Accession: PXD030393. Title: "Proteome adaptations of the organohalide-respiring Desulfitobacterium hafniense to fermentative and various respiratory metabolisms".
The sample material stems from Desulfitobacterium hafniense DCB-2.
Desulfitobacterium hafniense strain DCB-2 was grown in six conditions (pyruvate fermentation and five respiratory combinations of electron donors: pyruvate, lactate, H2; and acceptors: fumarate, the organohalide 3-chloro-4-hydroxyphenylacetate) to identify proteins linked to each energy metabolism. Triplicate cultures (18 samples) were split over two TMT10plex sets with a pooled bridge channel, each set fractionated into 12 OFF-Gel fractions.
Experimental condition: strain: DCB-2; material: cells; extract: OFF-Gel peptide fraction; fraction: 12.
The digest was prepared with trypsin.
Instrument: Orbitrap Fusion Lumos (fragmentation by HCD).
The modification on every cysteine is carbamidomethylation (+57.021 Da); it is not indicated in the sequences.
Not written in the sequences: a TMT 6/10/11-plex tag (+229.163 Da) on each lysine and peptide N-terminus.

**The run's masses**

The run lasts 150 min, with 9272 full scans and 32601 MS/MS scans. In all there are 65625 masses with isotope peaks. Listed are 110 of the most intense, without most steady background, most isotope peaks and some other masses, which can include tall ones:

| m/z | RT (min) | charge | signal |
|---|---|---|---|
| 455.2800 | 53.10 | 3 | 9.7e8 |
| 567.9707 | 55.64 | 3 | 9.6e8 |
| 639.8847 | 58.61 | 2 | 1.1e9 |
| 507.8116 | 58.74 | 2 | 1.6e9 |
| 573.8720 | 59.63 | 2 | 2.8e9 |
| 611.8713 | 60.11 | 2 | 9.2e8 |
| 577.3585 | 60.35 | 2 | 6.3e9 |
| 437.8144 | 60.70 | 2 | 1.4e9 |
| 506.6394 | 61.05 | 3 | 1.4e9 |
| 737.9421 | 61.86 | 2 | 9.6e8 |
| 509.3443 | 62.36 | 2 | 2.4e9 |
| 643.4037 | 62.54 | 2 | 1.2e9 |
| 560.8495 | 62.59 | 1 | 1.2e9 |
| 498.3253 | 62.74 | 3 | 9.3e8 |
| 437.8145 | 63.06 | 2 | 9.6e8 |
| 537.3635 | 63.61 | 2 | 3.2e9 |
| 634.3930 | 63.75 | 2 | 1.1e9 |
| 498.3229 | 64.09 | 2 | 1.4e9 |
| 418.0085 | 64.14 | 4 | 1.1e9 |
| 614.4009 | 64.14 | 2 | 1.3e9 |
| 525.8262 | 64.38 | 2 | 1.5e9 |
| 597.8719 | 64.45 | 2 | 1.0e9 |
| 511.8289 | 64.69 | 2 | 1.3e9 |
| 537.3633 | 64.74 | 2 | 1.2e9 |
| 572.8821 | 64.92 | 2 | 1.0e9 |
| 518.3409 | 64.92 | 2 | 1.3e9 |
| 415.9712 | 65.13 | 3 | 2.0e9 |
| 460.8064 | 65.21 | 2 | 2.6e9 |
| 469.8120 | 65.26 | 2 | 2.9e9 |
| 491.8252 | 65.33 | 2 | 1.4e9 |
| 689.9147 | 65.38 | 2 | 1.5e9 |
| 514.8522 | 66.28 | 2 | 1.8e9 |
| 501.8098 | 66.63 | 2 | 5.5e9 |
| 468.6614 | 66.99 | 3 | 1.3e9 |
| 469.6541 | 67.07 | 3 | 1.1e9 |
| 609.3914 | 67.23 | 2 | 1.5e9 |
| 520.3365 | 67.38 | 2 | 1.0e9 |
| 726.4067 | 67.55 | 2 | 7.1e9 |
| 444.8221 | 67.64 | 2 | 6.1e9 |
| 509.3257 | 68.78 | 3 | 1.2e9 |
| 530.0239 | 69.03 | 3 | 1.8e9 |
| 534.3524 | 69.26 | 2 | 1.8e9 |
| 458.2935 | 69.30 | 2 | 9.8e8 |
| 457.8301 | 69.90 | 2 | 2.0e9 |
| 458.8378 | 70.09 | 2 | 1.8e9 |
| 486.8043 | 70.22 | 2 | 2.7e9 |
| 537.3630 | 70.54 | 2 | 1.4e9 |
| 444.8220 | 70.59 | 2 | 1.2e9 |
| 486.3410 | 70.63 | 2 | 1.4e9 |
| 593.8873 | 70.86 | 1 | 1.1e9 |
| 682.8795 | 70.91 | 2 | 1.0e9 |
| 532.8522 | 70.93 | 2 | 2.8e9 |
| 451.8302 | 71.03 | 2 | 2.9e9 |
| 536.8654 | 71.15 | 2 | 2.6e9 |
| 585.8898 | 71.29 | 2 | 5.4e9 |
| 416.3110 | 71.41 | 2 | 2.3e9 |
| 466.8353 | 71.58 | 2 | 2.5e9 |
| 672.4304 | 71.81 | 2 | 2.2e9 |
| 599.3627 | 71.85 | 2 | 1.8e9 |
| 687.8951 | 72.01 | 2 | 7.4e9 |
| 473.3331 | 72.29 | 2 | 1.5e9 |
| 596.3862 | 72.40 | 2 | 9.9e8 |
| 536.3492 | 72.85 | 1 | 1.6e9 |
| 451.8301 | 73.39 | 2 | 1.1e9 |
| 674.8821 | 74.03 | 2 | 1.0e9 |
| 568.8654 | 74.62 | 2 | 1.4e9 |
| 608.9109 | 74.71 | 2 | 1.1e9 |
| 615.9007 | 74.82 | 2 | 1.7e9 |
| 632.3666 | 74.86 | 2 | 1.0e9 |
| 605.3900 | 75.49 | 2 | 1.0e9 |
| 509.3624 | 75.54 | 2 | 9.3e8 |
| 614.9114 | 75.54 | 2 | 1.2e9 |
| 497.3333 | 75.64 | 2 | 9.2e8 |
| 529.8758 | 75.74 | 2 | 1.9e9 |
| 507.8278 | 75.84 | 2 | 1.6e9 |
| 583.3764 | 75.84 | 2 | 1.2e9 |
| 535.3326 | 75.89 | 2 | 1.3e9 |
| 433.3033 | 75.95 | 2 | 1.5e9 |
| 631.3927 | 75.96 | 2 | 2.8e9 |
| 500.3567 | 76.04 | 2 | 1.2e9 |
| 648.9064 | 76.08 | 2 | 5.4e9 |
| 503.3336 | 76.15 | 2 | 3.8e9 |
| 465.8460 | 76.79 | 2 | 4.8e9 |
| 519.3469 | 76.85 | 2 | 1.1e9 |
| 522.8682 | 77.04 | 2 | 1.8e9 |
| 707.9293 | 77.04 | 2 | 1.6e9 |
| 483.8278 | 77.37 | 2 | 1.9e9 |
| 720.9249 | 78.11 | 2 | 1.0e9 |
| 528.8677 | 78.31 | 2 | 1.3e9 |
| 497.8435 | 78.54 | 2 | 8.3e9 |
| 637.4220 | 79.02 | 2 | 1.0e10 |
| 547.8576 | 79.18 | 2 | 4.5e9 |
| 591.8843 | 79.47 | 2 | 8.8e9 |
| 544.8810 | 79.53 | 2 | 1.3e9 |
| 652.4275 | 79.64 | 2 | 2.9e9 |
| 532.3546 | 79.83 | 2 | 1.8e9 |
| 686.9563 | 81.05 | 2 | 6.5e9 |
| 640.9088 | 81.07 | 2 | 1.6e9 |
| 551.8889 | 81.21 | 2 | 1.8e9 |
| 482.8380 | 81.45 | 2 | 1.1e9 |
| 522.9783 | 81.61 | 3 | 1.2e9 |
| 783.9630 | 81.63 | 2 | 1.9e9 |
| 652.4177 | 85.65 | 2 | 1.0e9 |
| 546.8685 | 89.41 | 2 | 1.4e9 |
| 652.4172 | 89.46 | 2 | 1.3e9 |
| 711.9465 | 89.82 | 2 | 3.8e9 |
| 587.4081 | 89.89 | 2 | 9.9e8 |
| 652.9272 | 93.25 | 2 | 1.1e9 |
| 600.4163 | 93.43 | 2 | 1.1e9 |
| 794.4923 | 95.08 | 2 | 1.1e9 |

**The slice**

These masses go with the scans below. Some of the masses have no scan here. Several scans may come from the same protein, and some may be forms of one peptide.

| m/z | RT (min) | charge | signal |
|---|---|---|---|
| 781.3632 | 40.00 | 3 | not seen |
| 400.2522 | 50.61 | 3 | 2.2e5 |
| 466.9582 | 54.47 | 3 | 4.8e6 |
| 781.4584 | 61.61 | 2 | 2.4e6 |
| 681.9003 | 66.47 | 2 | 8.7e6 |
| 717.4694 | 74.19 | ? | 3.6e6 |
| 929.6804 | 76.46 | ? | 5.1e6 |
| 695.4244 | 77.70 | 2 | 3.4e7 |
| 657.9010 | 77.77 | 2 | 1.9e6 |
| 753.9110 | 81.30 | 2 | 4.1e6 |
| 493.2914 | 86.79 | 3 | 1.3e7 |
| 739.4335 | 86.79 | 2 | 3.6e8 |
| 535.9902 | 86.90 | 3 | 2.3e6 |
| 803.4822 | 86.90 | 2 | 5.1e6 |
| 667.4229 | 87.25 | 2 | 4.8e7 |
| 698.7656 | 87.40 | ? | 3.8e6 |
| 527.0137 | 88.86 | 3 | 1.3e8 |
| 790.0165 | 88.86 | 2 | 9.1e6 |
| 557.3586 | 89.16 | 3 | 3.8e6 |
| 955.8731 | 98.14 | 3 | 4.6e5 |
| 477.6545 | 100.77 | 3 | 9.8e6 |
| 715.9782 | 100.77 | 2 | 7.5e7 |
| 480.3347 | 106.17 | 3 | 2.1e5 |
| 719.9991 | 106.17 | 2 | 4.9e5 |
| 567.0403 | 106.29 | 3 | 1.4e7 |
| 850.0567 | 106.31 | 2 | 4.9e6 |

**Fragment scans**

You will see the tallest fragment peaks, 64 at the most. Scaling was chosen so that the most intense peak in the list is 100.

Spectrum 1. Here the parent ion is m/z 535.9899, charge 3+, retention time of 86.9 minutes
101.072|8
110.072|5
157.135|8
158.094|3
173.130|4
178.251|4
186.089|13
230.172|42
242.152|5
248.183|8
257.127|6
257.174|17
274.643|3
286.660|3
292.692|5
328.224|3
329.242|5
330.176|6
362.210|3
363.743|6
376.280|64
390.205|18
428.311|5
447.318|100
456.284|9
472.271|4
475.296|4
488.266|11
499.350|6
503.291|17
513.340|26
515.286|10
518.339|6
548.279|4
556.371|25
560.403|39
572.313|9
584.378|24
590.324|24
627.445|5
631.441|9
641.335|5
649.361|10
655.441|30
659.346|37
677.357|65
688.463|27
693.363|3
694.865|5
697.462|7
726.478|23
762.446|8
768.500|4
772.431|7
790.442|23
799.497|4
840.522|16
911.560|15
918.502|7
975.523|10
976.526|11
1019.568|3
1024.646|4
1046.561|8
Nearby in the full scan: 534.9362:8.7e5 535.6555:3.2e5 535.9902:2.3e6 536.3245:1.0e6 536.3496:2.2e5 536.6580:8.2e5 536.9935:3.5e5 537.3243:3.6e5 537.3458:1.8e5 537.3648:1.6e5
Top candidate: CLSSLQGAIAK
Match probability: 99%
Protein: Cysteine-rich domain-containing protein (Dhaf_2911, B8FYL1)
Fragment ions: 101.072 is Imm-Q; 158.094 is int(QG-CO); 186.089 is int(QG); 230.172 is tag ion; 242.152 is int(LQ); 257.127 is int(QGA); 362.210 is a1; 376.280 is y1; 390.205 is b1; 447.318 is y2; 475.296 is a2; 503.291 is b2; 560.403 is y3; 572.313 is b3-H2O; 590.324 is b3; 631.441 is y4; 649.361 is a4; 659.346 is b4-H2O; 677.357 is b4; 688.463 is y5; 762.446 is a5; 772.431 is b5-H2O; 790.442 is b5; 799.497 is y6-NH3; 918.502 is b6; 975.523 is b7; 976.526 is b7 isotope; 1046.561 is b8

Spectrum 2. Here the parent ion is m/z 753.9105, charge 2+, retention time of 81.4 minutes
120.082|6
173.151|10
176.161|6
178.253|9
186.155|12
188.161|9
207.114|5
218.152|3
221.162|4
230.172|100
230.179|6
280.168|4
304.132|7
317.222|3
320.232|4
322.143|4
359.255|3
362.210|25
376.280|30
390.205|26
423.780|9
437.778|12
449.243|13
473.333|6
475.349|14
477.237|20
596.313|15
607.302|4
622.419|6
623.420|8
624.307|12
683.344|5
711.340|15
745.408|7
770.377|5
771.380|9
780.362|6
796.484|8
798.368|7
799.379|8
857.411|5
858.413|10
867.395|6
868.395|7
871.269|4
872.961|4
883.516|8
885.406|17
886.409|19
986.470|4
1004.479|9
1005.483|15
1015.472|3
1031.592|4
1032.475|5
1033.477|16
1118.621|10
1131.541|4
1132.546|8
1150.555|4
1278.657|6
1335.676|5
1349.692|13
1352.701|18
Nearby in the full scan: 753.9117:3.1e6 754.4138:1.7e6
Top candidate: CSFSSSFVK
Match probability: 99%
Protein: Radical SAM domain protein (Dhaf_3141, B8G0A3)
Fragment ions: 120.082 is Imm-F; 230.172 is tag ion; 304.132 is int(SFS-H2O); 322.143 is int(SFS); 359.255 is y1-NH3; 362.210 is a1; 376.280 is y1; 390.205 is b1; 449.243 is a2; 475.349 is y2; 477.237 is b2; 596.313 is a3; 622.419 is y3; 624.307 is b3; 683.344 is a4; 711.340 is b4; 770.377 is a5; 780.362 is b5-H2O; 796.484 is y5; 798.368 is b5; 857.411 is a6; 867.395 is b6-H2O; 883.516 is y6; 885.406 is b6; 886.409 is b6 isotope; 1004.479 is a7; 1032.475 is b7; 1131.541 is b8

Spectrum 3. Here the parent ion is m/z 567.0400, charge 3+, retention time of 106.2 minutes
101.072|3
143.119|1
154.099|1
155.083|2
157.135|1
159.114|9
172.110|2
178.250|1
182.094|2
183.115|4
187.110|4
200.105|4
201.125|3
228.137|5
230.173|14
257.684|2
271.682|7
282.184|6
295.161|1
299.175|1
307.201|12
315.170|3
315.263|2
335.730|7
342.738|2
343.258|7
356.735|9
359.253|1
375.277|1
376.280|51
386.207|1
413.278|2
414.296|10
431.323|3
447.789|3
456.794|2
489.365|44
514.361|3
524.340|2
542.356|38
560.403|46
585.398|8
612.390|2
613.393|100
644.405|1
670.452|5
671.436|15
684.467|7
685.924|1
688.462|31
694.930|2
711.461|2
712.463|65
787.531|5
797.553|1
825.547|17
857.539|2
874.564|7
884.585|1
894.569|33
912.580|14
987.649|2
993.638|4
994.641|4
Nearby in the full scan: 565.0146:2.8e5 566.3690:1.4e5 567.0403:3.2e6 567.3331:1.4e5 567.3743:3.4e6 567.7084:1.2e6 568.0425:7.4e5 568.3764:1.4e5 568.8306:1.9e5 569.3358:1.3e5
Top candidate: LAQAVLSVQAIK
Match probability: 99%
Protein: Chorismate synthase (aroC, B8FQ92)
Fragment ions: 101.072 is Imm-Q; 159.114 is int(SV-CO); 172.110 is int(AQ-CO); 183.115 is int(LS-H2O); 187.110 is int(SV); 200.105 is int(AQ); 201.125 is int(LS); 228.137 is int(VQ); 230.173 is tag ion; 299.175 is int(QAV); 315.170 is int(SVQ); 315.263 is a1; 343.258 is b1; 359.253 is y1-NH3; 376.280 is y1; 386.207 is int(SVQA); 414.296 is b2; 489.365 is y2; 514.361 is a3; 524.340 is b3-H2O; 542.356 is b3; 560.403 is y3; 585.398 is a4; 613.393 is b4; 670.452 is y4-H2O; 671.436 is y4-NH3; 684.467 is a5; 688.462 is y4; 712.463 is b5; 787.531 is y5; 797.553 is a6; 825.547 is b6; 857.539 is y6-NH3; 874.564 is y6; 884.585 is a7; 894.569 is b7-H2O; 912.580 is b7; 987.649 is y7; 993.638 is b8-H2O; 994.641 is b8-H2O isotope

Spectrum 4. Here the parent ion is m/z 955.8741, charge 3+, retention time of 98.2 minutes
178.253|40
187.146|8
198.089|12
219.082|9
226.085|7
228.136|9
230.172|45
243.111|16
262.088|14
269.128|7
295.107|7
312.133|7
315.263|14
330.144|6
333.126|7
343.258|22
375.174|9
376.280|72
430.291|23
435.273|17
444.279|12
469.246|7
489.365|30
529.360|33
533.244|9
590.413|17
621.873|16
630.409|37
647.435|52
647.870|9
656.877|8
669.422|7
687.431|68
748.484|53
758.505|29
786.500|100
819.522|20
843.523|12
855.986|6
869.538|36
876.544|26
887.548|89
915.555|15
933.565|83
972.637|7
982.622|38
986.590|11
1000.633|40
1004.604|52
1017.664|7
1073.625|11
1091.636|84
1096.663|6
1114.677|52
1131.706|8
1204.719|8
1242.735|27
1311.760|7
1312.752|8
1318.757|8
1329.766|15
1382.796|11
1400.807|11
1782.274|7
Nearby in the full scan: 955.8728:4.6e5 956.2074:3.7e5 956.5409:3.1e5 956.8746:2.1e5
Top candidate: ISVTGVTLNQSAM[+15.9949]NLSAGGATGTLK
Match probability: 99%
Protein: Ig domain protein group 2 domain protein (Dhaf_0685, B8FVW3)
Fragment ions: 219.082 is int(AM[+15.9949]); 228.136 is int(LN); 230.172 is tag ion; 243.111 is int(NQ); 262.088 is int(M[+15.9949]N); 312.133 is int(NQS-H2O); 315.263 is a1; 330.144 is int(NQS); 333.126 is int(AM[+15.9949]N); 343.258 is b1; 375.174 is int(M[+15.9949]NL); 376.280 is y1; 430.291 is b2; 489.365 is y2; 529.360 is b3; 590.413 is y3; 630.409 is b4; 647.435 is y4; 669.422 is b5-H2O; 687.431 is b5; 748.484 is y5; 758.505 is a6; 786.500 is b6; 819.522 is y6; 869.538 is b7-H2O; 876.544 is y7; 887.548 is b7; 915.555 is y8-H2O; 933.565 is y8; 972.637 is a8; 982.622 is b8-H2O; 986.590 is y9-H2O; 1000.633 is b8; 1004.604 is y9; 1073.625 is y10-H2O; 1091.636 is y10; 1096.663 is b9-H2O; 1114.677 is b9; 1204.719 is y11; 1242.735 is b10; 1311.760 is b11-H2O; 1312.752 is b11-NH3; 1318.757 is y12; 1329.766 is b11; 1382.796 is b12-H2O; 1400.807 is b12

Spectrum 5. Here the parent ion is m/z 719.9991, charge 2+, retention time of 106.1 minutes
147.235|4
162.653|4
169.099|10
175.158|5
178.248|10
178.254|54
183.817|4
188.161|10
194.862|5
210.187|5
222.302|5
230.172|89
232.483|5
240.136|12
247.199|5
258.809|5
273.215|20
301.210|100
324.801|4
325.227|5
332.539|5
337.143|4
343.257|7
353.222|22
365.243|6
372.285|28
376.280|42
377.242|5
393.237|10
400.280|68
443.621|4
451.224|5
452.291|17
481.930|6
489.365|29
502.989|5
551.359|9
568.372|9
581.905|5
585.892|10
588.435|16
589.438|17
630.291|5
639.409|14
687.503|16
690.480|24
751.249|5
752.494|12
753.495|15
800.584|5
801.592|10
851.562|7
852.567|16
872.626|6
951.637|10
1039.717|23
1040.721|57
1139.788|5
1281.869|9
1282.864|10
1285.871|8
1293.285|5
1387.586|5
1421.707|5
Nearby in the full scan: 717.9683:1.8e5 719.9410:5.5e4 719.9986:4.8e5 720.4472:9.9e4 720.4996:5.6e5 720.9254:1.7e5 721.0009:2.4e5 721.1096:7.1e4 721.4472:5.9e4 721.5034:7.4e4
Top candidate: AVPAALVVLK
Match probability: 99%
Protein: Chorismate synthase (aroC, B8FQ92)
Fragment ions: 169.099 is int(PA); 230.172 is tag ion; 240.136 is int(PAA); 273.215 is a1; 301.210 is b1; 353.222 is int(PAAL); 372.285 is a2; 376.280 is y1; 400.280 is b2; 452.291 is int(PAALV); 489.365 is y2; 551.359 is int(PAALVV); 568.372 is b4; 588.435 is y3; 639.409 is b5; 687.503 is y4; 752.494 is b6; 800.584 is y5; 851.562 is b7; 1039.717 is y8

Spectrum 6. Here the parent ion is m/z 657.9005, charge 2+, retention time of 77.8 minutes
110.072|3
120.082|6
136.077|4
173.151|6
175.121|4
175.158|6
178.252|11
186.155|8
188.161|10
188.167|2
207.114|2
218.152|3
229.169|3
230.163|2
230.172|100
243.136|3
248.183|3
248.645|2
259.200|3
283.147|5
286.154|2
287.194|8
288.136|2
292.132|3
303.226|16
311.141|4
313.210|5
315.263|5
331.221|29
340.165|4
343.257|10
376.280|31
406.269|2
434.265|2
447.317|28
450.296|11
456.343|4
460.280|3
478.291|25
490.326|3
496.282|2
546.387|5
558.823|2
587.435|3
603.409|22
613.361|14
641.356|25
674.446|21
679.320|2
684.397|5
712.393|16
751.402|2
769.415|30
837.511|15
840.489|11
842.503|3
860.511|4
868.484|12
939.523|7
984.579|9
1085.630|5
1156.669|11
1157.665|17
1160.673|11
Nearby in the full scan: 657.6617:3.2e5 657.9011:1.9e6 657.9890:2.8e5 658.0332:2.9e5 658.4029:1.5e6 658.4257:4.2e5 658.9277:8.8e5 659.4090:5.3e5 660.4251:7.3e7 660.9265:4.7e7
Top candidate: TFYAGVAK
Match probability: 99%
Protein: Rubrerythrin (Dhaf_0382, B8G1S6)
Fragment ions: 120.082 is Imm-F; 136.077 is Imm-Y; 230.172 is tag ion; 283.147 is int(FY-CO); 292.132 is int(YAG); 303.226 is a1; 311.141 is int(FY); 331.221 is b1; 376.280 is y1; 447.317 is y2; 450.296 is a2; 460.280 is b2-H2O; 478.291 is b2; 546.387 is y3; 603.409 is y4; 613.361 is a3; 641.356 is b3; 674.446 is y5; 684.397 is a4; 712.393 is b4; 751.402 is b5-H2O; 769.415 is b5; 837.511 is y6; 840.489 is a6; 868.484 is b6; 939.523 is b7; 984.579 is y7

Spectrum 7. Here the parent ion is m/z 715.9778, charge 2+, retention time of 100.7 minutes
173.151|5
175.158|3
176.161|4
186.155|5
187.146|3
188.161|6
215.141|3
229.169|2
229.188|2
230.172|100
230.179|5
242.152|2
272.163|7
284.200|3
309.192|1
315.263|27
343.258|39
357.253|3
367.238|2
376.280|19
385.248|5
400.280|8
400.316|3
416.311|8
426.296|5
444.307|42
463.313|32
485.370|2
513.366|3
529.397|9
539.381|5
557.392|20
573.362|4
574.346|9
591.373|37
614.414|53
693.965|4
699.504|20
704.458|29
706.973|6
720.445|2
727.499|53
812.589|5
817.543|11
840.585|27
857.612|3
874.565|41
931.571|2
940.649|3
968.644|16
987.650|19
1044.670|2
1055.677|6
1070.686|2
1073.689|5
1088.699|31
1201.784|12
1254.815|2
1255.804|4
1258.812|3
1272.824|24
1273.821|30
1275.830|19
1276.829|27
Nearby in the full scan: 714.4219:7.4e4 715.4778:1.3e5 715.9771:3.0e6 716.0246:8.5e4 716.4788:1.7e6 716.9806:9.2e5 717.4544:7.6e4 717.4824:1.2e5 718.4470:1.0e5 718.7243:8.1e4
Top candidate: LTLGLIQSK
Match probability: 99%
Protein: Ribonuclease J (rnj, B8FQY7)
Fragment ions: 187.146 is int(TL-CO); 215.141 is int(TL); 230.172 is tag ion; 242.152 is int(IQ); 272.163 is int(TLG); 284.200 is int(LGL); 315.263 is a1; 343.258 is b1; 376.280 is y1; 385.248 is int(TLGL); 416.311 is a2; 426.296 is b2-H2O; 444.307 is b2; 463.313 is y2; 529.397 is a3; 539.381 is b3-H2O; 557.392 is b3; 573.362 is y3-H2O; 574.346 is y3-NH3; 591.373 is y3; 614.414 is b4; 699.504 is a5; 704.458 is y4; 706.973 is p-H2O++; 727.499 is b5; 812.589 is a6; 817.543 is y5; 840.585 is b6; 874.565 is y6; 940.649 is a7; 968.644 is b7; 987.650 is y7; 1055.677 is b8; 1070.686 is y8-H2O; 1088.699 is y8

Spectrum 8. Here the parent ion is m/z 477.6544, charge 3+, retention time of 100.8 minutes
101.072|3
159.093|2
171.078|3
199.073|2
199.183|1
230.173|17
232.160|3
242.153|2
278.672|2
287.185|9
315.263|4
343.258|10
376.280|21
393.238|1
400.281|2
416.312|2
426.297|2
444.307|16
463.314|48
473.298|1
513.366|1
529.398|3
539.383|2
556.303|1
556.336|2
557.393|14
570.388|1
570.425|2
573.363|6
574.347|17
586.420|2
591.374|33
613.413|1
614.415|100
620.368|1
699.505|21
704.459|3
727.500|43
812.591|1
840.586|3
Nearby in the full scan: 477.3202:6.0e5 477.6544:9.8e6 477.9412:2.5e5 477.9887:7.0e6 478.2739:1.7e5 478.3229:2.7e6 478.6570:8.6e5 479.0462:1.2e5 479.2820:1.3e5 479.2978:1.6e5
Same neutral mass as scan 7, in a different charge state and at about the same time. The peaks in common include that scan's b3, b4, b5, b6, y1, y2, y3 and y4.
Top candidate: LTLGLIQSK
Match probability: 99%
Protein: Ribonuclease J (rnj, B8FQY7)
Fragment ions: 101.072 is Imm-Q; 230.173 is tag ion; 232.160 is y2++; 242.153 is int(IQ); 287.185 is y3-H2O++; 315.263 is a1; 343.258 is b1; 376.280 is y1; 416.312 is a2; 426.297 is b2-H2O; 444.307 is b2; 463.314 is y2; 529.398 is a3; 539.383 is b3-H2O; 557.393 is b3; 573.363 is y3-H2O; 574.347 is y3-NH3; 586.420 is a4; 591.374 is y3; 614.415 is b4; 699.505 is a5; 704.459 is y4; 727.500 is b5; 812.591 is a6; 840.586 is b6

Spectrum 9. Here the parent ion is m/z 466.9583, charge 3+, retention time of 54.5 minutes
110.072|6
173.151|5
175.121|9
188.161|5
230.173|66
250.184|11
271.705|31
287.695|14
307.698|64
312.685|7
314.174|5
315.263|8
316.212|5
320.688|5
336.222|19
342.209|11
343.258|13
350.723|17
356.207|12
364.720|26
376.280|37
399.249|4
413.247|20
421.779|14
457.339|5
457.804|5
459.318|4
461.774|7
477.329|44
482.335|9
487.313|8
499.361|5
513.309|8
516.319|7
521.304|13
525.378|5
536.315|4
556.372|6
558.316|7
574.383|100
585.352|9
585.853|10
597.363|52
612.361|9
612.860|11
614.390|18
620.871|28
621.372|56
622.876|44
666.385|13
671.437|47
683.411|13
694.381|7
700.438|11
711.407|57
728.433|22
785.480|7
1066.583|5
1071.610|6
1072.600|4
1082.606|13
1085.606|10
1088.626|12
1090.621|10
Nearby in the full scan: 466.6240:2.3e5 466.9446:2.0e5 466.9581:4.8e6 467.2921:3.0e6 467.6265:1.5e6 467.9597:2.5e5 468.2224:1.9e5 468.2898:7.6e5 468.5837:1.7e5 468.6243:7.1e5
Top candidate: IRDNPPTK
Match probability: 99%
Protein: Glucose-1-phosphate adenylyltransferase, GlgD subunit (Dhaf_3197, B8G1G4)
Fragment ions: 230.173 is tag ion; 250.184 is b2++; 287.695 is y3++; 307.698 is b3++; 315.263 is a1; 336.222 is y4++; 343.258 is b1; 356.207 is b4-NH3++; 364.720 is b4++; 376.280 is y1; 413.247 is b5++; 459.318 is y2-H2O; 461.774 is b6++; 477.329 is y2; 482.335 is b2-NH3; 499.361 is b2; 556.372 is y3-H2O; 574.383 is y3; 597.363 is b3-NH3; 614.390 is b3; 671.437 is y4; 700.438 is a4; 711.407 is b4-NH3; 728.433 is b4; 785.480 is y5

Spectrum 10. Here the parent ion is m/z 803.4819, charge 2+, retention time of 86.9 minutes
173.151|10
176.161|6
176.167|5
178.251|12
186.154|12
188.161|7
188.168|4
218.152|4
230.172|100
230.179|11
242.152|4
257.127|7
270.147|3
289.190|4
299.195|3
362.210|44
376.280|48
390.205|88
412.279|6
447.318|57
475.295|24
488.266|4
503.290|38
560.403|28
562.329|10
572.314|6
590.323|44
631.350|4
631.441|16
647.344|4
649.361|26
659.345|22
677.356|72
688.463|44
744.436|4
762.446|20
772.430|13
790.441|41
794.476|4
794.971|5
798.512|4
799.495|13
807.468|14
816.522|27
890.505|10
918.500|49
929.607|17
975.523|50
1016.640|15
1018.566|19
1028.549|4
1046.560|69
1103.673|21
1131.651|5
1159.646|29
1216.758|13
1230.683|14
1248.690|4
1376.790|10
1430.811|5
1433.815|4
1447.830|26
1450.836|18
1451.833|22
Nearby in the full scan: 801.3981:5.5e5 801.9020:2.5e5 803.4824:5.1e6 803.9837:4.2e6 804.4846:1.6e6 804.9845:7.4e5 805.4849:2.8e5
The same neutral mass as scan 1, in a different charge state and at about the same time. The peaks in common include that scan's b6, b7, b8, y1, y2, y3, y4 and y5.
Top candidate: CLSSLQGAIAK
Match probability: 99%
Protein: Cysteine-rich domain-containing protein (Dhaf_2911, B8FYL1)
Fragment ions: 230.172 is tag ion; 242.152 is int(LQ); 257.127 is int(QGA); 362.210 is a1; 376.280 is y1; 390.205 is b1; 447.318 is y2; 475.295 is a2; 503.290 is b2; 560.403 is y3; 562.329 is a3; 572.314 is b3-H2O; 590.323 is b3; 631.441 is y4; 649.361 is a4; 659.345 is b4-H2O; 677.356 is b4; 688.463 is y5; 762.446 is a5; 772.430 is b5-H2O; 790.441 is b5; 794.476 is p-H2O++; 794.971 is p-NH3++; 799.495 is y6-NH3; 816.522 is y6; 890.505 is a6; 918.500 is b6; 929.607 is y7; 975.523 is b7; 1016.640 is y8; 1018.566 is a8; 1028.549 is b8-H2O; 1046.560 is b8; 1103.673 is y9; 1131.651 is a9; 1159.646 is b9; 1216.758 is y10; 1230.683 is b10

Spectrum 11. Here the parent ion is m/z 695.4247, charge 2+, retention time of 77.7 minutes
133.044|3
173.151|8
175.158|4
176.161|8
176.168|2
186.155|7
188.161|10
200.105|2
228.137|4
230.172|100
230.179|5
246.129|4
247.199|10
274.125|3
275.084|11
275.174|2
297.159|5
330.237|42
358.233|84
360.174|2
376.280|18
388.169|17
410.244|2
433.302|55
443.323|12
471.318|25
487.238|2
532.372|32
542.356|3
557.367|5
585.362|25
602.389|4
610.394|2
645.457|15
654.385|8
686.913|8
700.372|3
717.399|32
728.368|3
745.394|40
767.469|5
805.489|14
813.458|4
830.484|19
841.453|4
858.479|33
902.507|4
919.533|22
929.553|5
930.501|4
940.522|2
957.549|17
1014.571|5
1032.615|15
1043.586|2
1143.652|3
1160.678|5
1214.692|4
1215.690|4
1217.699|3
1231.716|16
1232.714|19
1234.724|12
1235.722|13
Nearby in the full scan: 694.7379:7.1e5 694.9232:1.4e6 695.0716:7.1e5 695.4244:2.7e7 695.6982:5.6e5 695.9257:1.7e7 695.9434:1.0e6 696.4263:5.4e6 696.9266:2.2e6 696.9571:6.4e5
Top candidate: QINCLVGK
Match probability: 99%
Protein: Hydroxypyruvate isomerase (Dhaf_1174, B8G117)
Fragment ions: 133.044 is Imm-C(cam); 228.137 is int(IN); 230.172 is tag ion; 246.129 is int(CL-CO); 274.125 is int(CL); 275.084 is int(NC); 330.237 is a1; 358.233 is b1; 376.280 is y1; 388.169 is int(INC); 433.302 is y2; 443.323 is a2; 471.318 is b2; 487.238 is int(NCLV); 532.372 is y3; 557.367 is a3; 585.362 is b3; 645.457 is y4; 686.913 is p-NH3++; 717.399 is a4; 728.368 is b4-NH3; 745.394 is b4; 805.489 is y5; 830.484 is a5; 841.453 is b5-NH3; 858.479 is b5; 902.507 is y6-NH3; 919.533 is y6; 929.553 is a6; 940.522 is b6-NH3; 957.549 is b6; 1014.571 is b7; 1032.615 is y7

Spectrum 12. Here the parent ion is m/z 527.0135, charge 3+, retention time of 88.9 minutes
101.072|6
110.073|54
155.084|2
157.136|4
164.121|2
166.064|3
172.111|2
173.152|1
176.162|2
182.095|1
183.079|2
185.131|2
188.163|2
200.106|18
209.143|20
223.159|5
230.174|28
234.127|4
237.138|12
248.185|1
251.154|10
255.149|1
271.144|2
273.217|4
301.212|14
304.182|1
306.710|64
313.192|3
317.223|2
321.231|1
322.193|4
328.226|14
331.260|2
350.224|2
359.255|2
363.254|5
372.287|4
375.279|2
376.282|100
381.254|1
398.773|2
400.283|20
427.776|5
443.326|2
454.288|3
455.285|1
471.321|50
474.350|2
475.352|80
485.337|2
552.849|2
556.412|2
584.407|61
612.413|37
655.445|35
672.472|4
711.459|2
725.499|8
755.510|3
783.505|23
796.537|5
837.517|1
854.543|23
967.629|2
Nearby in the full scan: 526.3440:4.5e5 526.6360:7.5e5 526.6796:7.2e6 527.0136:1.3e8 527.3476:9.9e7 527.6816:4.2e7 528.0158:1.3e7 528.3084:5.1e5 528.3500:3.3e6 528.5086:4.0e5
Top candidate: AVALAQALHVK
Match probability: 99%
Protein: Hydroxypyruvate isomerase (Dhaf_1174, B8G117)
Fragment ions: 101.072 is Imm-Q; 110.073 is Imm-H; 157.136 is int(AL-CO); 172.111 is int(AQ-CO); 185.131 is int(AL); 200.106 is int(AQ); 209.143 is int(HV-CO); 223.159 is int(LH-CO); 230.174 is tag ion; 237.138 is int(HV); 251.154 is int(LH); 271.144 is int(AQA); 273.217 is a1; 301.212 is b1; 306.710 is y3++; 313.192 is int(LAQ); 322.193 is int(ALH); 350.224 is int(LHV); 359.255 is y1-NH3; 363.254 is y4++; 372.287 is a2; 376.282 is y1; 398.773 is y5++; 400.283 is b2; 443.326 is a3; 454.288 is y6-NH3++; 471.321 is b3; 475.352 is y2; 552.849 is b9++; 556.412 is a4; 584.407 is b4; 612.413 is y3; 655.445 is b5; 725.499 is y4; 755.510 is a6; 783.505 is b6; 796.537 is y5; 837.517 is b7-NH3; 854.543 is b7; 967.629 is b8

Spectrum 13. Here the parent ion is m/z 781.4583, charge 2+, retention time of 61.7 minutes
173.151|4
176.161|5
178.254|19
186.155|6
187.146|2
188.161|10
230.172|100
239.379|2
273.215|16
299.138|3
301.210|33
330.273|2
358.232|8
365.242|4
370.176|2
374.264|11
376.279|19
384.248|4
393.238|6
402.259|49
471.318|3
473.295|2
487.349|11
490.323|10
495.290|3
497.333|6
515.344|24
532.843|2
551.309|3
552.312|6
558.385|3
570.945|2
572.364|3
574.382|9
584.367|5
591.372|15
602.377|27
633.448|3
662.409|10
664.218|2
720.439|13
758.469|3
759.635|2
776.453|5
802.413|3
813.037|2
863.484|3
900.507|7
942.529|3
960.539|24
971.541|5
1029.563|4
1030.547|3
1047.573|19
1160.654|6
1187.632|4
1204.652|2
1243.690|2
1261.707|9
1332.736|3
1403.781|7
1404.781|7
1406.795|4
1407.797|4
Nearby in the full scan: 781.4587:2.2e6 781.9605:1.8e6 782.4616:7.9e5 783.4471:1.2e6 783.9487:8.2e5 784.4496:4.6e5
Top candidate: ATISPSNATNK
Match probability: 99%
Protein: Ig domain protein group 2 domain protein (Dhaf_0685, B8FVW3)
Fragment ions: 230.172 is tag ion; 273.215 is a1; 299.138 is int(PSN); 301.210 is b1; 370.176 is int(PSNA); 374.264 is a2; 376.279 is y1; 384.248 is b2-H2O; 402.259 is b2; 473.295 is y2-NH3; 487.349 is a3; 490.323 is y2; 497.333 is b3-H2O; 515.344 is b3; 574.382 is a4; 584.367 is b4-H2O; 591.372 is y3; 602.377 is b4; 662.409 is y4; 776.453 is y5; 863.484 is y6; 900.507 is b7; 942.529 is y7-H2O; 960.539 is y7; 971.541 is b8; 1029.563 is y8-H2O; 1030.547 is y8-NH3; 1047.573 is y8; 1160.654 is y9; 1243.690 is y10-H2O; 1261.707 is y10

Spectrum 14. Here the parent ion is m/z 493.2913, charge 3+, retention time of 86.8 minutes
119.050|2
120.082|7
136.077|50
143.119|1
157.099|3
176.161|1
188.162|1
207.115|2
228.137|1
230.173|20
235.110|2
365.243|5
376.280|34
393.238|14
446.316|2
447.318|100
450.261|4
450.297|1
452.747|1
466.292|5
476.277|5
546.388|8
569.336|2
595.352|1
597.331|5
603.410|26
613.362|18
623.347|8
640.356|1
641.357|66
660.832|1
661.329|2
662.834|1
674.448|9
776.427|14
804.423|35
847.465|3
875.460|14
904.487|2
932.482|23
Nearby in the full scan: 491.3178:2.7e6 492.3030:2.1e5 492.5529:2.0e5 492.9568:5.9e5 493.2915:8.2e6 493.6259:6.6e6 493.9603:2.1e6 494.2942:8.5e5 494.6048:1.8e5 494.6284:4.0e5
Compared with scan 6, this peptide measures about 163.07 Da heavier. Shared peaks include scan 6's y1, y2, y3, y4 and y5. Shifted by that mass: that scan's b2 to 641.357 (b3 here), b3 to 804.423 (b4 here), b4 to 875.460 (b5 here), b5 to 932.482 (b6 here).
Top candidate: YTFYAGVAK
Match probability: 99%
Protein: Rubrerythrin (Dhaf_0382, B8G1S6)
Fragment ions: 120.082 is Imm-F; 136.077 is Imm-Y; 157.099 is int(GV); 207.115 is int(YA-CO); 228.137 is int(AGV); 230.173 is tag ion; 235.110 is int(YA); 365.243 is a1; 376.280 is y1; 393.238 is b1; 447.318 is y2; 466.292 is a2; 476.277 is b2-H2O; 546.388 is y3; 603.410 is y4; 613.362 is a3; 623.347 is b3-H2O; 641.357 is b3; 674.448 is y5; 776.427 is a4; 804.423 is b4; 847.465 is a5; 875.460 is b5; 904.487 is a6; 932.482 is b6

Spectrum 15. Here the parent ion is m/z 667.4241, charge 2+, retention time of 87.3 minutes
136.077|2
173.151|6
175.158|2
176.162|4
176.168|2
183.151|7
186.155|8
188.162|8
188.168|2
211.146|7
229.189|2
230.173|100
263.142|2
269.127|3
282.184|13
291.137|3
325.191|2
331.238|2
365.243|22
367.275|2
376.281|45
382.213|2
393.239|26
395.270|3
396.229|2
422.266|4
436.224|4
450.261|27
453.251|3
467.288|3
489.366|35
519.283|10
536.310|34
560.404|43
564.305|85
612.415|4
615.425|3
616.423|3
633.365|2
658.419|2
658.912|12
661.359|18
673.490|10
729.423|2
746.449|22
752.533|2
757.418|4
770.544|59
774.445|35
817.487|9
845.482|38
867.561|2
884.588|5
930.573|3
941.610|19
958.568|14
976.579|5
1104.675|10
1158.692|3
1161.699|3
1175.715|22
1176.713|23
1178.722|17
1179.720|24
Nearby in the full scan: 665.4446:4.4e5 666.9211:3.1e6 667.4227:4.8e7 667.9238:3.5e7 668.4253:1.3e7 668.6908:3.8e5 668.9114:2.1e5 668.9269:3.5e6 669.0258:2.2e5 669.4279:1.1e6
Top candidate: YGNPLALK
Match probability: 99%
Protein: Cysteine-rich domain-containing protein (Dhaf_2911, B8FYL1)
Fragment ions: 136.077 is Imm-Y; 183.151 is int(PL-CO); 211.146 is int(PL); 230.173 is tag ion; 269.127 is int(GNP); 282.184 is int(PLA); 325.191 is int(NPL); 365.243 is a1; 376.281 is y1; 382.213 is int(GNPL); 393.239 is b1; 395.270 is int(PLAL); 396.229 is int(NPLA); 422.266 is a2; 450.261 is b2; 489.366 is y2; 536.310 is a3; 560.404 is y3; 564.305 is b3; 633.365 is a4; 658.419 is p-H2O++; 658.912 is p-NH3++; 661.359 is b4; 673.490 is y4; 746.449 is a5; 757.418 is b5-NH3; 770.544 is y5; 774.445 is b5; 817.487 is a6; 845.482 is b6; 867.561 is y6-NH3; 884.588 is y6; 930.573 is a7; 941.610 is y7; 958.568 is b7

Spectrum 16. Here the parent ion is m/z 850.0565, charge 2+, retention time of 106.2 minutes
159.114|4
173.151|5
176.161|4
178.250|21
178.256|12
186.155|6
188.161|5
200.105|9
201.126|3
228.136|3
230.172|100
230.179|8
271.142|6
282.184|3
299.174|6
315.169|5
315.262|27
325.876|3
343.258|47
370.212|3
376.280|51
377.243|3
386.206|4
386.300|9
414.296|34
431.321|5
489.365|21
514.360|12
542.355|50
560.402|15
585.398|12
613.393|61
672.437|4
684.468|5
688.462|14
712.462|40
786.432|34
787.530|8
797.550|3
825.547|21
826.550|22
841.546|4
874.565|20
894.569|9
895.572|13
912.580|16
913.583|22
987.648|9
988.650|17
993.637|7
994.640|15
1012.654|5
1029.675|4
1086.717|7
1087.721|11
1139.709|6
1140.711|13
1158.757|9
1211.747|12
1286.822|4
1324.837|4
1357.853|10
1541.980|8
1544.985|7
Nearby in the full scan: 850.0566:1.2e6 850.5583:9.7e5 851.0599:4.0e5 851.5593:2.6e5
Same neutral mass as scan 3, at another charge and at about the same time. Shared peaks include scan 3's b7, y1, y2, y3, y4, y5, y6 and y7.
Top candidate: LAQAVLSVQAIK
Match probability: 99%
Protein: Chorismate synthase (aroC, B8FQ92)
Fragment ions: 200.105 is int(AQ); 201.126 is int(LS); 228.136 is int(VQ); 230.172 is tag ion; 271.142 is int(AQA); 299.174 is int(QAV); 315.169 is int(SVQ); 315.262 is a1; 343.258 is b1; 370.212 is int(AQAV); 376.280 is y1; 386.206 is int(SVQA); 386.300 is a2; 414.296 is b2; 489.365 is y2; 514.360 is a3; 542.355 is b3; 560.402 is y3; 585.398 is a4; 613.393 is b4; 684.468 is a5; 688.462 is y4; 712.462 is b5; 787.530 is y5; 797.550 is a6; 825.547 is b6; 826.550 is b6 isotope; 841.546 is p-NH3++; 874.565 is y6; 894.569 is b7-H2O; 912.580 is b7; 987.648 is y7; 993.637 is b8-H2O; 1086.717 is y8; 1139.709 is b9

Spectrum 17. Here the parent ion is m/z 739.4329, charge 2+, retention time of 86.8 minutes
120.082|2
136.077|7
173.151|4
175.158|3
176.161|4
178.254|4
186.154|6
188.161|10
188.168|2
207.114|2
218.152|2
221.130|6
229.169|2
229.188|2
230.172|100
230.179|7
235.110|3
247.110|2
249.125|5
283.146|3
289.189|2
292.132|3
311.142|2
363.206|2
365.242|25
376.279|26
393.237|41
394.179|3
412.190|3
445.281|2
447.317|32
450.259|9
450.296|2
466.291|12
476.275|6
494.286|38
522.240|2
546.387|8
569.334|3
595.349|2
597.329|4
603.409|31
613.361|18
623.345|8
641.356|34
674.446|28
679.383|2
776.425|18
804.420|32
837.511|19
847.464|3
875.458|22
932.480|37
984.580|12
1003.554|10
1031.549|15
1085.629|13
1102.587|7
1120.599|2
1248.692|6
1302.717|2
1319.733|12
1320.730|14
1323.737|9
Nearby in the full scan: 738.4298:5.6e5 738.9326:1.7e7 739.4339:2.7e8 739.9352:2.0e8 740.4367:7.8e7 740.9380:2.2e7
Same neutral mass as scan 14, at another charge and at about the same time. The peaks in common include scan 14's b4, b5, b6, y1, y2, y3, y4 and y5.
Top candidate: YTFYAGVAK
Match probability: 99%
Protein: Rubrerythrin (Dhaf_0382, B8G1S6)
Fragment ions: 120.082 is Imm-F; 136.077 is Imm-Y; 207.114 is int(YA-CO); 221.130 is int(TF-CO); 230.172 is tag ion; 235.110 is int(YA); 249.125 is int(TF); 283.146 is int(FY-CO); 292.132 is int(YAG); 311.142 is int(FY); 365.242 is a1; 376.279 is y1; 393.237 is b1; 394.179 is int(TFY-H2O); 412.190 is int(TFY); 447.317 is y2; 466.291 is a2; 476.275 is b2-H2O; 494.286 is b2; 546.387 is y3; 603.409 is y4; 613.361 is a3; 623.345 is b3-H2O; 641.356 is b3; 674.446 is y5; 776.425 is a4; 804.420 is b4; 837.511 is y6; 847.464 is a5; 875.458 is b5; 932.480 is b6; 984.580 is y7; 1003.554 is a7; 1031.549 is b7; 1085.629 is y8; 1102.587 is b8

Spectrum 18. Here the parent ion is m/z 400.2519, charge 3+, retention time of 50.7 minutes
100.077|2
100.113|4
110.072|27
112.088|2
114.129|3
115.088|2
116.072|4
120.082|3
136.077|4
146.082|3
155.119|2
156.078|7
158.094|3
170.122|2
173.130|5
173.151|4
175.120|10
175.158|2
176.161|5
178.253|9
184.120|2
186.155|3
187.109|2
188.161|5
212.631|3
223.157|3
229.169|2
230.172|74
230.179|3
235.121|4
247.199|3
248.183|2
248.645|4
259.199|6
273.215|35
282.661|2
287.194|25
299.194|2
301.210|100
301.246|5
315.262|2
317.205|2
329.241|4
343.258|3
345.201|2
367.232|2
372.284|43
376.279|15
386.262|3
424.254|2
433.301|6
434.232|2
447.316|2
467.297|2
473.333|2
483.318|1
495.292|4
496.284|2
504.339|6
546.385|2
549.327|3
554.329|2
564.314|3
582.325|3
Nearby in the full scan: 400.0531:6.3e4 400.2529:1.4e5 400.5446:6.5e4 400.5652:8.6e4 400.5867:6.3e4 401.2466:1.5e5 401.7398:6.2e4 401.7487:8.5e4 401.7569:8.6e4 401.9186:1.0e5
Top candidate: HGASIAGK
Match probability: 99%
Protein: Ribonuclease J (rnj, B8FQY7)
Fragment ions: 110.072 is Imm-H; 184.120 is b1++; 212.631 is b2++; 230.172 is tag ion; 282.661 is b4-H2O++; 367.232 is b1; 376.279 is y1; 424.254 is b2; 433.301 is y2; 467.297 is a3; 495.292 is b3; 504.339 is y3; 554.329 is a4; 564.314 is b4-H2O; 582.325 is b4

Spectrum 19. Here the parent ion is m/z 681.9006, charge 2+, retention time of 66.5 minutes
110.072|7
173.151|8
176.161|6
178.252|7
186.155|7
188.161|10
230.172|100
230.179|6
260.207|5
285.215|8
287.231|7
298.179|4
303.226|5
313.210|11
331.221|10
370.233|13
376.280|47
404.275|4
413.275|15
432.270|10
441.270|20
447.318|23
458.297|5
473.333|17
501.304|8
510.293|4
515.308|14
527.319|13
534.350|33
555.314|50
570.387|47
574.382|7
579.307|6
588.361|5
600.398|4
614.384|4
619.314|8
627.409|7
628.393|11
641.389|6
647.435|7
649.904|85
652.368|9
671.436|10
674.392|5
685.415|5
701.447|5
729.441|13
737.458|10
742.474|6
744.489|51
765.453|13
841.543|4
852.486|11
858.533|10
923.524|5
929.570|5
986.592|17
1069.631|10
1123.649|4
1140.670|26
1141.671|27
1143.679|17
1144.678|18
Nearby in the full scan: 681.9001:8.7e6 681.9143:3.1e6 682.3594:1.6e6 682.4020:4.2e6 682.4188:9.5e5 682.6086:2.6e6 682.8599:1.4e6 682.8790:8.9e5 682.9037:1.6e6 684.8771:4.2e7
Top candidate: M[+15.9949]GANPLSAK
Match probability: 99%
Protein: Smf/DprA SLOG domain-containing protein (Dhaf_0674, B8FVV3)
Fragment ions: 230.172 is tag ion; 298.179 is int(PLS); 370.233 is b2-CH4SO; 376.280 is y1; 441.270 is b3-CH4SO; 447.318 is y2; 534.350 is y3; 555.314 is b4-CH4SO; 619.314 is b4; 647.435 is y4; 649.904 is p-CH4SO++; 652.368 is b5-CH4SO; 744.489 is y5; 765.453 is b6-CH4SO; 852.486 is b7-CH4SO; 858.533 is y6; 923.524 is b8-CH4SO; 929.570 is y7; 986.592 is y8

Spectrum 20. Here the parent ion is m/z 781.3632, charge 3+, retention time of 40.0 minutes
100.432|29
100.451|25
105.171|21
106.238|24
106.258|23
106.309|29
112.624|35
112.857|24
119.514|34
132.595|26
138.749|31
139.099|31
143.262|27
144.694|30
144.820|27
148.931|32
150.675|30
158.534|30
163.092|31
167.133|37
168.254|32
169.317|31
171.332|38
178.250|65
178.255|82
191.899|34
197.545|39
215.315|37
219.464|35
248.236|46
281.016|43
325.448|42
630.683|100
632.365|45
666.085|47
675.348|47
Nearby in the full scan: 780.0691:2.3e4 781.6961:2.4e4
Top candidate: no peptide assigned

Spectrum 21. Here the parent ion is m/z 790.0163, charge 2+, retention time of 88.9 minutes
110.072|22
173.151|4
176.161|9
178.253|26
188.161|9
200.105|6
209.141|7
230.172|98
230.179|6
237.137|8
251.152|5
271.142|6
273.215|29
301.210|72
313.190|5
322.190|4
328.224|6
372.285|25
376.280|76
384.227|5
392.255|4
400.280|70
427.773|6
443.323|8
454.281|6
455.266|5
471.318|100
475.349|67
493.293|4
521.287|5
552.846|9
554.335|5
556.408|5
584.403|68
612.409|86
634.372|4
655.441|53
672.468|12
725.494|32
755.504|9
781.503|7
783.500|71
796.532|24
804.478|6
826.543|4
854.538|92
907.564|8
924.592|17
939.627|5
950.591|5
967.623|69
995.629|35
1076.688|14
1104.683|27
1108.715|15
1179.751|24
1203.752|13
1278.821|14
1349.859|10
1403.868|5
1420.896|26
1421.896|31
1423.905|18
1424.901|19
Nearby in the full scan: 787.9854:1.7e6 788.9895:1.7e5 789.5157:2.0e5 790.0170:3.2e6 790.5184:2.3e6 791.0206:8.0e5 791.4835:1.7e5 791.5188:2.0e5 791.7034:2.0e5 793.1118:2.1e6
The same neutral mass as scan 12, in a different charge state and at about the same time. The peaks in common include scan 12's b7, b8, b9++, y1, y2, y3, y4 and y5.
Top candidate: AVALAQALHVK
Match probability: 99%
Protein: Hydroxypyruvate isomerase (Dhaf_1174, B8G117)
Fragment ions: 110.072 is Imm-H; 200.105 is int(AQ); 209.141 is int(HV-CO); 230.172 is tag ion; 237.137 is int(HV); 251.152 is int(LH); 271.142 is int(AQA); 273.215 is a1; 301.210 is b1; 313.190 is int(LAQ); 322.190 is int(ALH); 372.285 is a2; 376.280 is y1; 384.227 is int(ALAQ); 400.280 is b2; 443.323 is a3; 454.281 is y6-NH3++; 471.318 is b3; 475.349 is y2; 552.846 is b9++; 556.408 is a4; 584.403 is b4; 612.409 is y3; 655.441 is b5; 725.494 is y4; 755.504 is a6; 781.503 is p-NH3++; 783.500 is b6; 796.532 is y5; 826.543 is a7; 854.538 is b7; 907.564 is y6-NH3; 924.592 is y6; 939.627 is a8; 950.591 is b8-NH3; 967.623 is b8; 995.629 is y7; 1076.688 is a9; 1104.683 is b9; 1108.715 is y8; 1179.751 is y9; 1203.752 is b10; 1278.821 is y10

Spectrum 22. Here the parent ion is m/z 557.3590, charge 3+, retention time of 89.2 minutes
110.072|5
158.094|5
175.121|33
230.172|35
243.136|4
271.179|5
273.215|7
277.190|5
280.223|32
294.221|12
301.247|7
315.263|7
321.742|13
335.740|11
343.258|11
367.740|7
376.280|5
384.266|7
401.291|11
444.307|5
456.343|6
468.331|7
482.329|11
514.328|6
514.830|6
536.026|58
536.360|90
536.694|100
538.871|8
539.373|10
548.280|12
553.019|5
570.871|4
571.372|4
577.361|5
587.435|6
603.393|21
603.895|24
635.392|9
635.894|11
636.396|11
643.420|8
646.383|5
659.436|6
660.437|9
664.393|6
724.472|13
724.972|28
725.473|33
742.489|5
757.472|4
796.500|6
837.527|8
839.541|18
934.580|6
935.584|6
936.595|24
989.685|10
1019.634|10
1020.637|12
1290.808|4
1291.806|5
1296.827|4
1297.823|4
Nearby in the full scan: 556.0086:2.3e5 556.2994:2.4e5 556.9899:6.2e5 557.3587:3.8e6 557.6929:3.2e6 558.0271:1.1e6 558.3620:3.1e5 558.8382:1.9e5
Top candidate: KM[+15.9949]PPVLELIR
Match probability: 99%
Protein: Cysteine-rich domain-containing protein (Dhaf_2911, B8FYL1)
Fragment ions: 158.094 is y1-NH3; 175.121 is y1; 230.172 is tag ion; 271.179 is y2-NH3; 294.221 is b1++; 367.740 is b2++; 384.266 is y3-NH3; 401.291 is y3; 514.328 is b5++; 514.830 is b5++ isotope; 536.026 is p-CH4SO+++; 536.360 is p-CH4SO+++ isotope; 536.694 is p-CH4SO+++ 2nd isotope; 570.871 is b6++; 571.372 is b6++ isotope; 587.435 is b1; 635.392 is b7++; 635.894 is b7++ isotope; 636.396 is b7++ 2nd isotope; 643.420 is y5; 724.472 is y6-H2O; 742.489 is y6; 839.541 is y7; 936.595 is y8; 1019.634 is y9-CH4SO; 1020.637 is y9-CH4SO isotope

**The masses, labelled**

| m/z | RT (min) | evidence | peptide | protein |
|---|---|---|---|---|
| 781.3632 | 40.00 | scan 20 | unknown | - |
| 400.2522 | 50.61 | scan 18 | HGASIAGK | rnj |
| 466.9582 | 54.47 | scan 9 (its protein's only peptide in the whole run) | IRDNPPTK | Glucose-1-phosphate adenylyltransferase, GlgD subunit (B8G1G4) (rests on one peptide) |
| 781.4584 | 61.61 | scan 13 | ATISPSNATNK | Ig domain protein group 2 domain protein (B8FVW3) |
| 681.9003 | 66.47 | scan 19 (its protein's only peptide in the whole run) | M[+15.9949]GANPLSAK | Smf/DprA SLOG domain-containing protein (B8FVV3) (rests on one peptide) |
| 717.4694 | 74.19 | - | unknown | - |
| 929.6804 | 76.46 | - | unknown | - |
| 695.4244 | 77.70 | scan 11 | QINCLVGK | Hydroxypyruvate isomerase (B8G117) |
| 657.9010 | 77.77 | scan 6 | TFYAGVAK | Rubrerythrin (B8G1S6) |
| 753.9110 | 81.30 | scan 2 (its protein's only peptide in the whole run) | CSFSSSFVK | Radical SAM domain protein (B8G0A3) (rests on one peptide) |
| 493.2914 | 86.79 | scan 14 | YTFYAGVAK | Rubrerythrin (B8G1S6) |
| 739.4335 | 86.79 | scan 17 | YTFYAGVAK | Rubrerythrin (B8G1S6) |
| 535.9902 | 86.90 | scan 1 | CLSSLQGAIAK | Cysteine-rich domain-containing protein (B8FYL1) |
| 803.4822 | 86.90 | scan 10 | CLSSLQGAIAK | Cysteine-rich domain-containing protein (B8FYL1) |
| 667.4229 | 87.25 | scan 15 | YGNPLALK | Cysteine-rich domain-containing protein (B8FYL1) |
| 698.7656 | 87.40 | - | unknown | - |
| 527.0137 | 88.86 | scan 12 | AVALAQALHVK | Hydroxypyruvate isomerase (B8G117) |
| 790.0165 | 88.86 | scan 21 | AVALAQALHVK | Hydroxypyruvate isomerase (B8G117) |
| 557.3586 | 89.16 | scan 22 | KM[+15.9949]PPVLELIR | Cysteine-rich domain-containing protein (B8FYL1) |
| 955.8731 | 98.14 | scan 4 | ISVTGVTLNQSAM[+15.9949]NLSAGGATGTLK | Ig domain protein group 2 domain protein (B8FVW3) |
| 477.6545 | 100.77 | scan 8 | LTLGLIQSK | rnj |
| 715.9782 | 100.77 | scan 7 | LTLGLIQSK | rnj |
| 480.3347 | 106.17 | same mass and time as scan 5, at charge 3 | AVPAALVVLK | aroC |
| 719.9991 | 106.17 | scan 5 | AVPAALVVLK | aroC |
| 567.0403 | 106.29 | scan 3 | LAQAVLSVQAIK | aroC |
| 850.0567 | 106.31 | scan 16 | LAQAVLSVQAIK | aroC |

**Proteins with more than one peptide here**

- Scans 1, 10, 15 and 22: 3 peptides of Cysteine-rich domain-containing protein (Dhaf_2911, B8FYL1). These scans cover residues 17-26, 32-39 and 310-320 of its 339 residues.
- Scans 3, 5 and 16: 2 peptides of Chorismate synthase (aroC, B8FQ92). These scans cover residues 237-248 and 336-345 of its 382 residues.
- Scans 4 and 13: 2 peptides of Ig domain protein group 2 domain protein (Dhaf_0685, B8FVW3). These scans cover residues 138-173 of its 437 residues.
- Scans 6, 14 and 17: 2 peptides of Rubrerythrin (Dhaf_0382, B8G1S6). These scans cover residues 26-34 of its 194 residues.
- Scans 7, 8 and 18: 2 peptides of Ribonuclease J (rnj, B8FQY7). These scans cover residues 97-105 and 425-432 of its 554 residues.
- Scans 11, 12 and 21: 2 peptides of Hydroxypyruvate isomerase (Dhaf_1174, B8G117). These scans cover residues 94-112 of its 262 residues.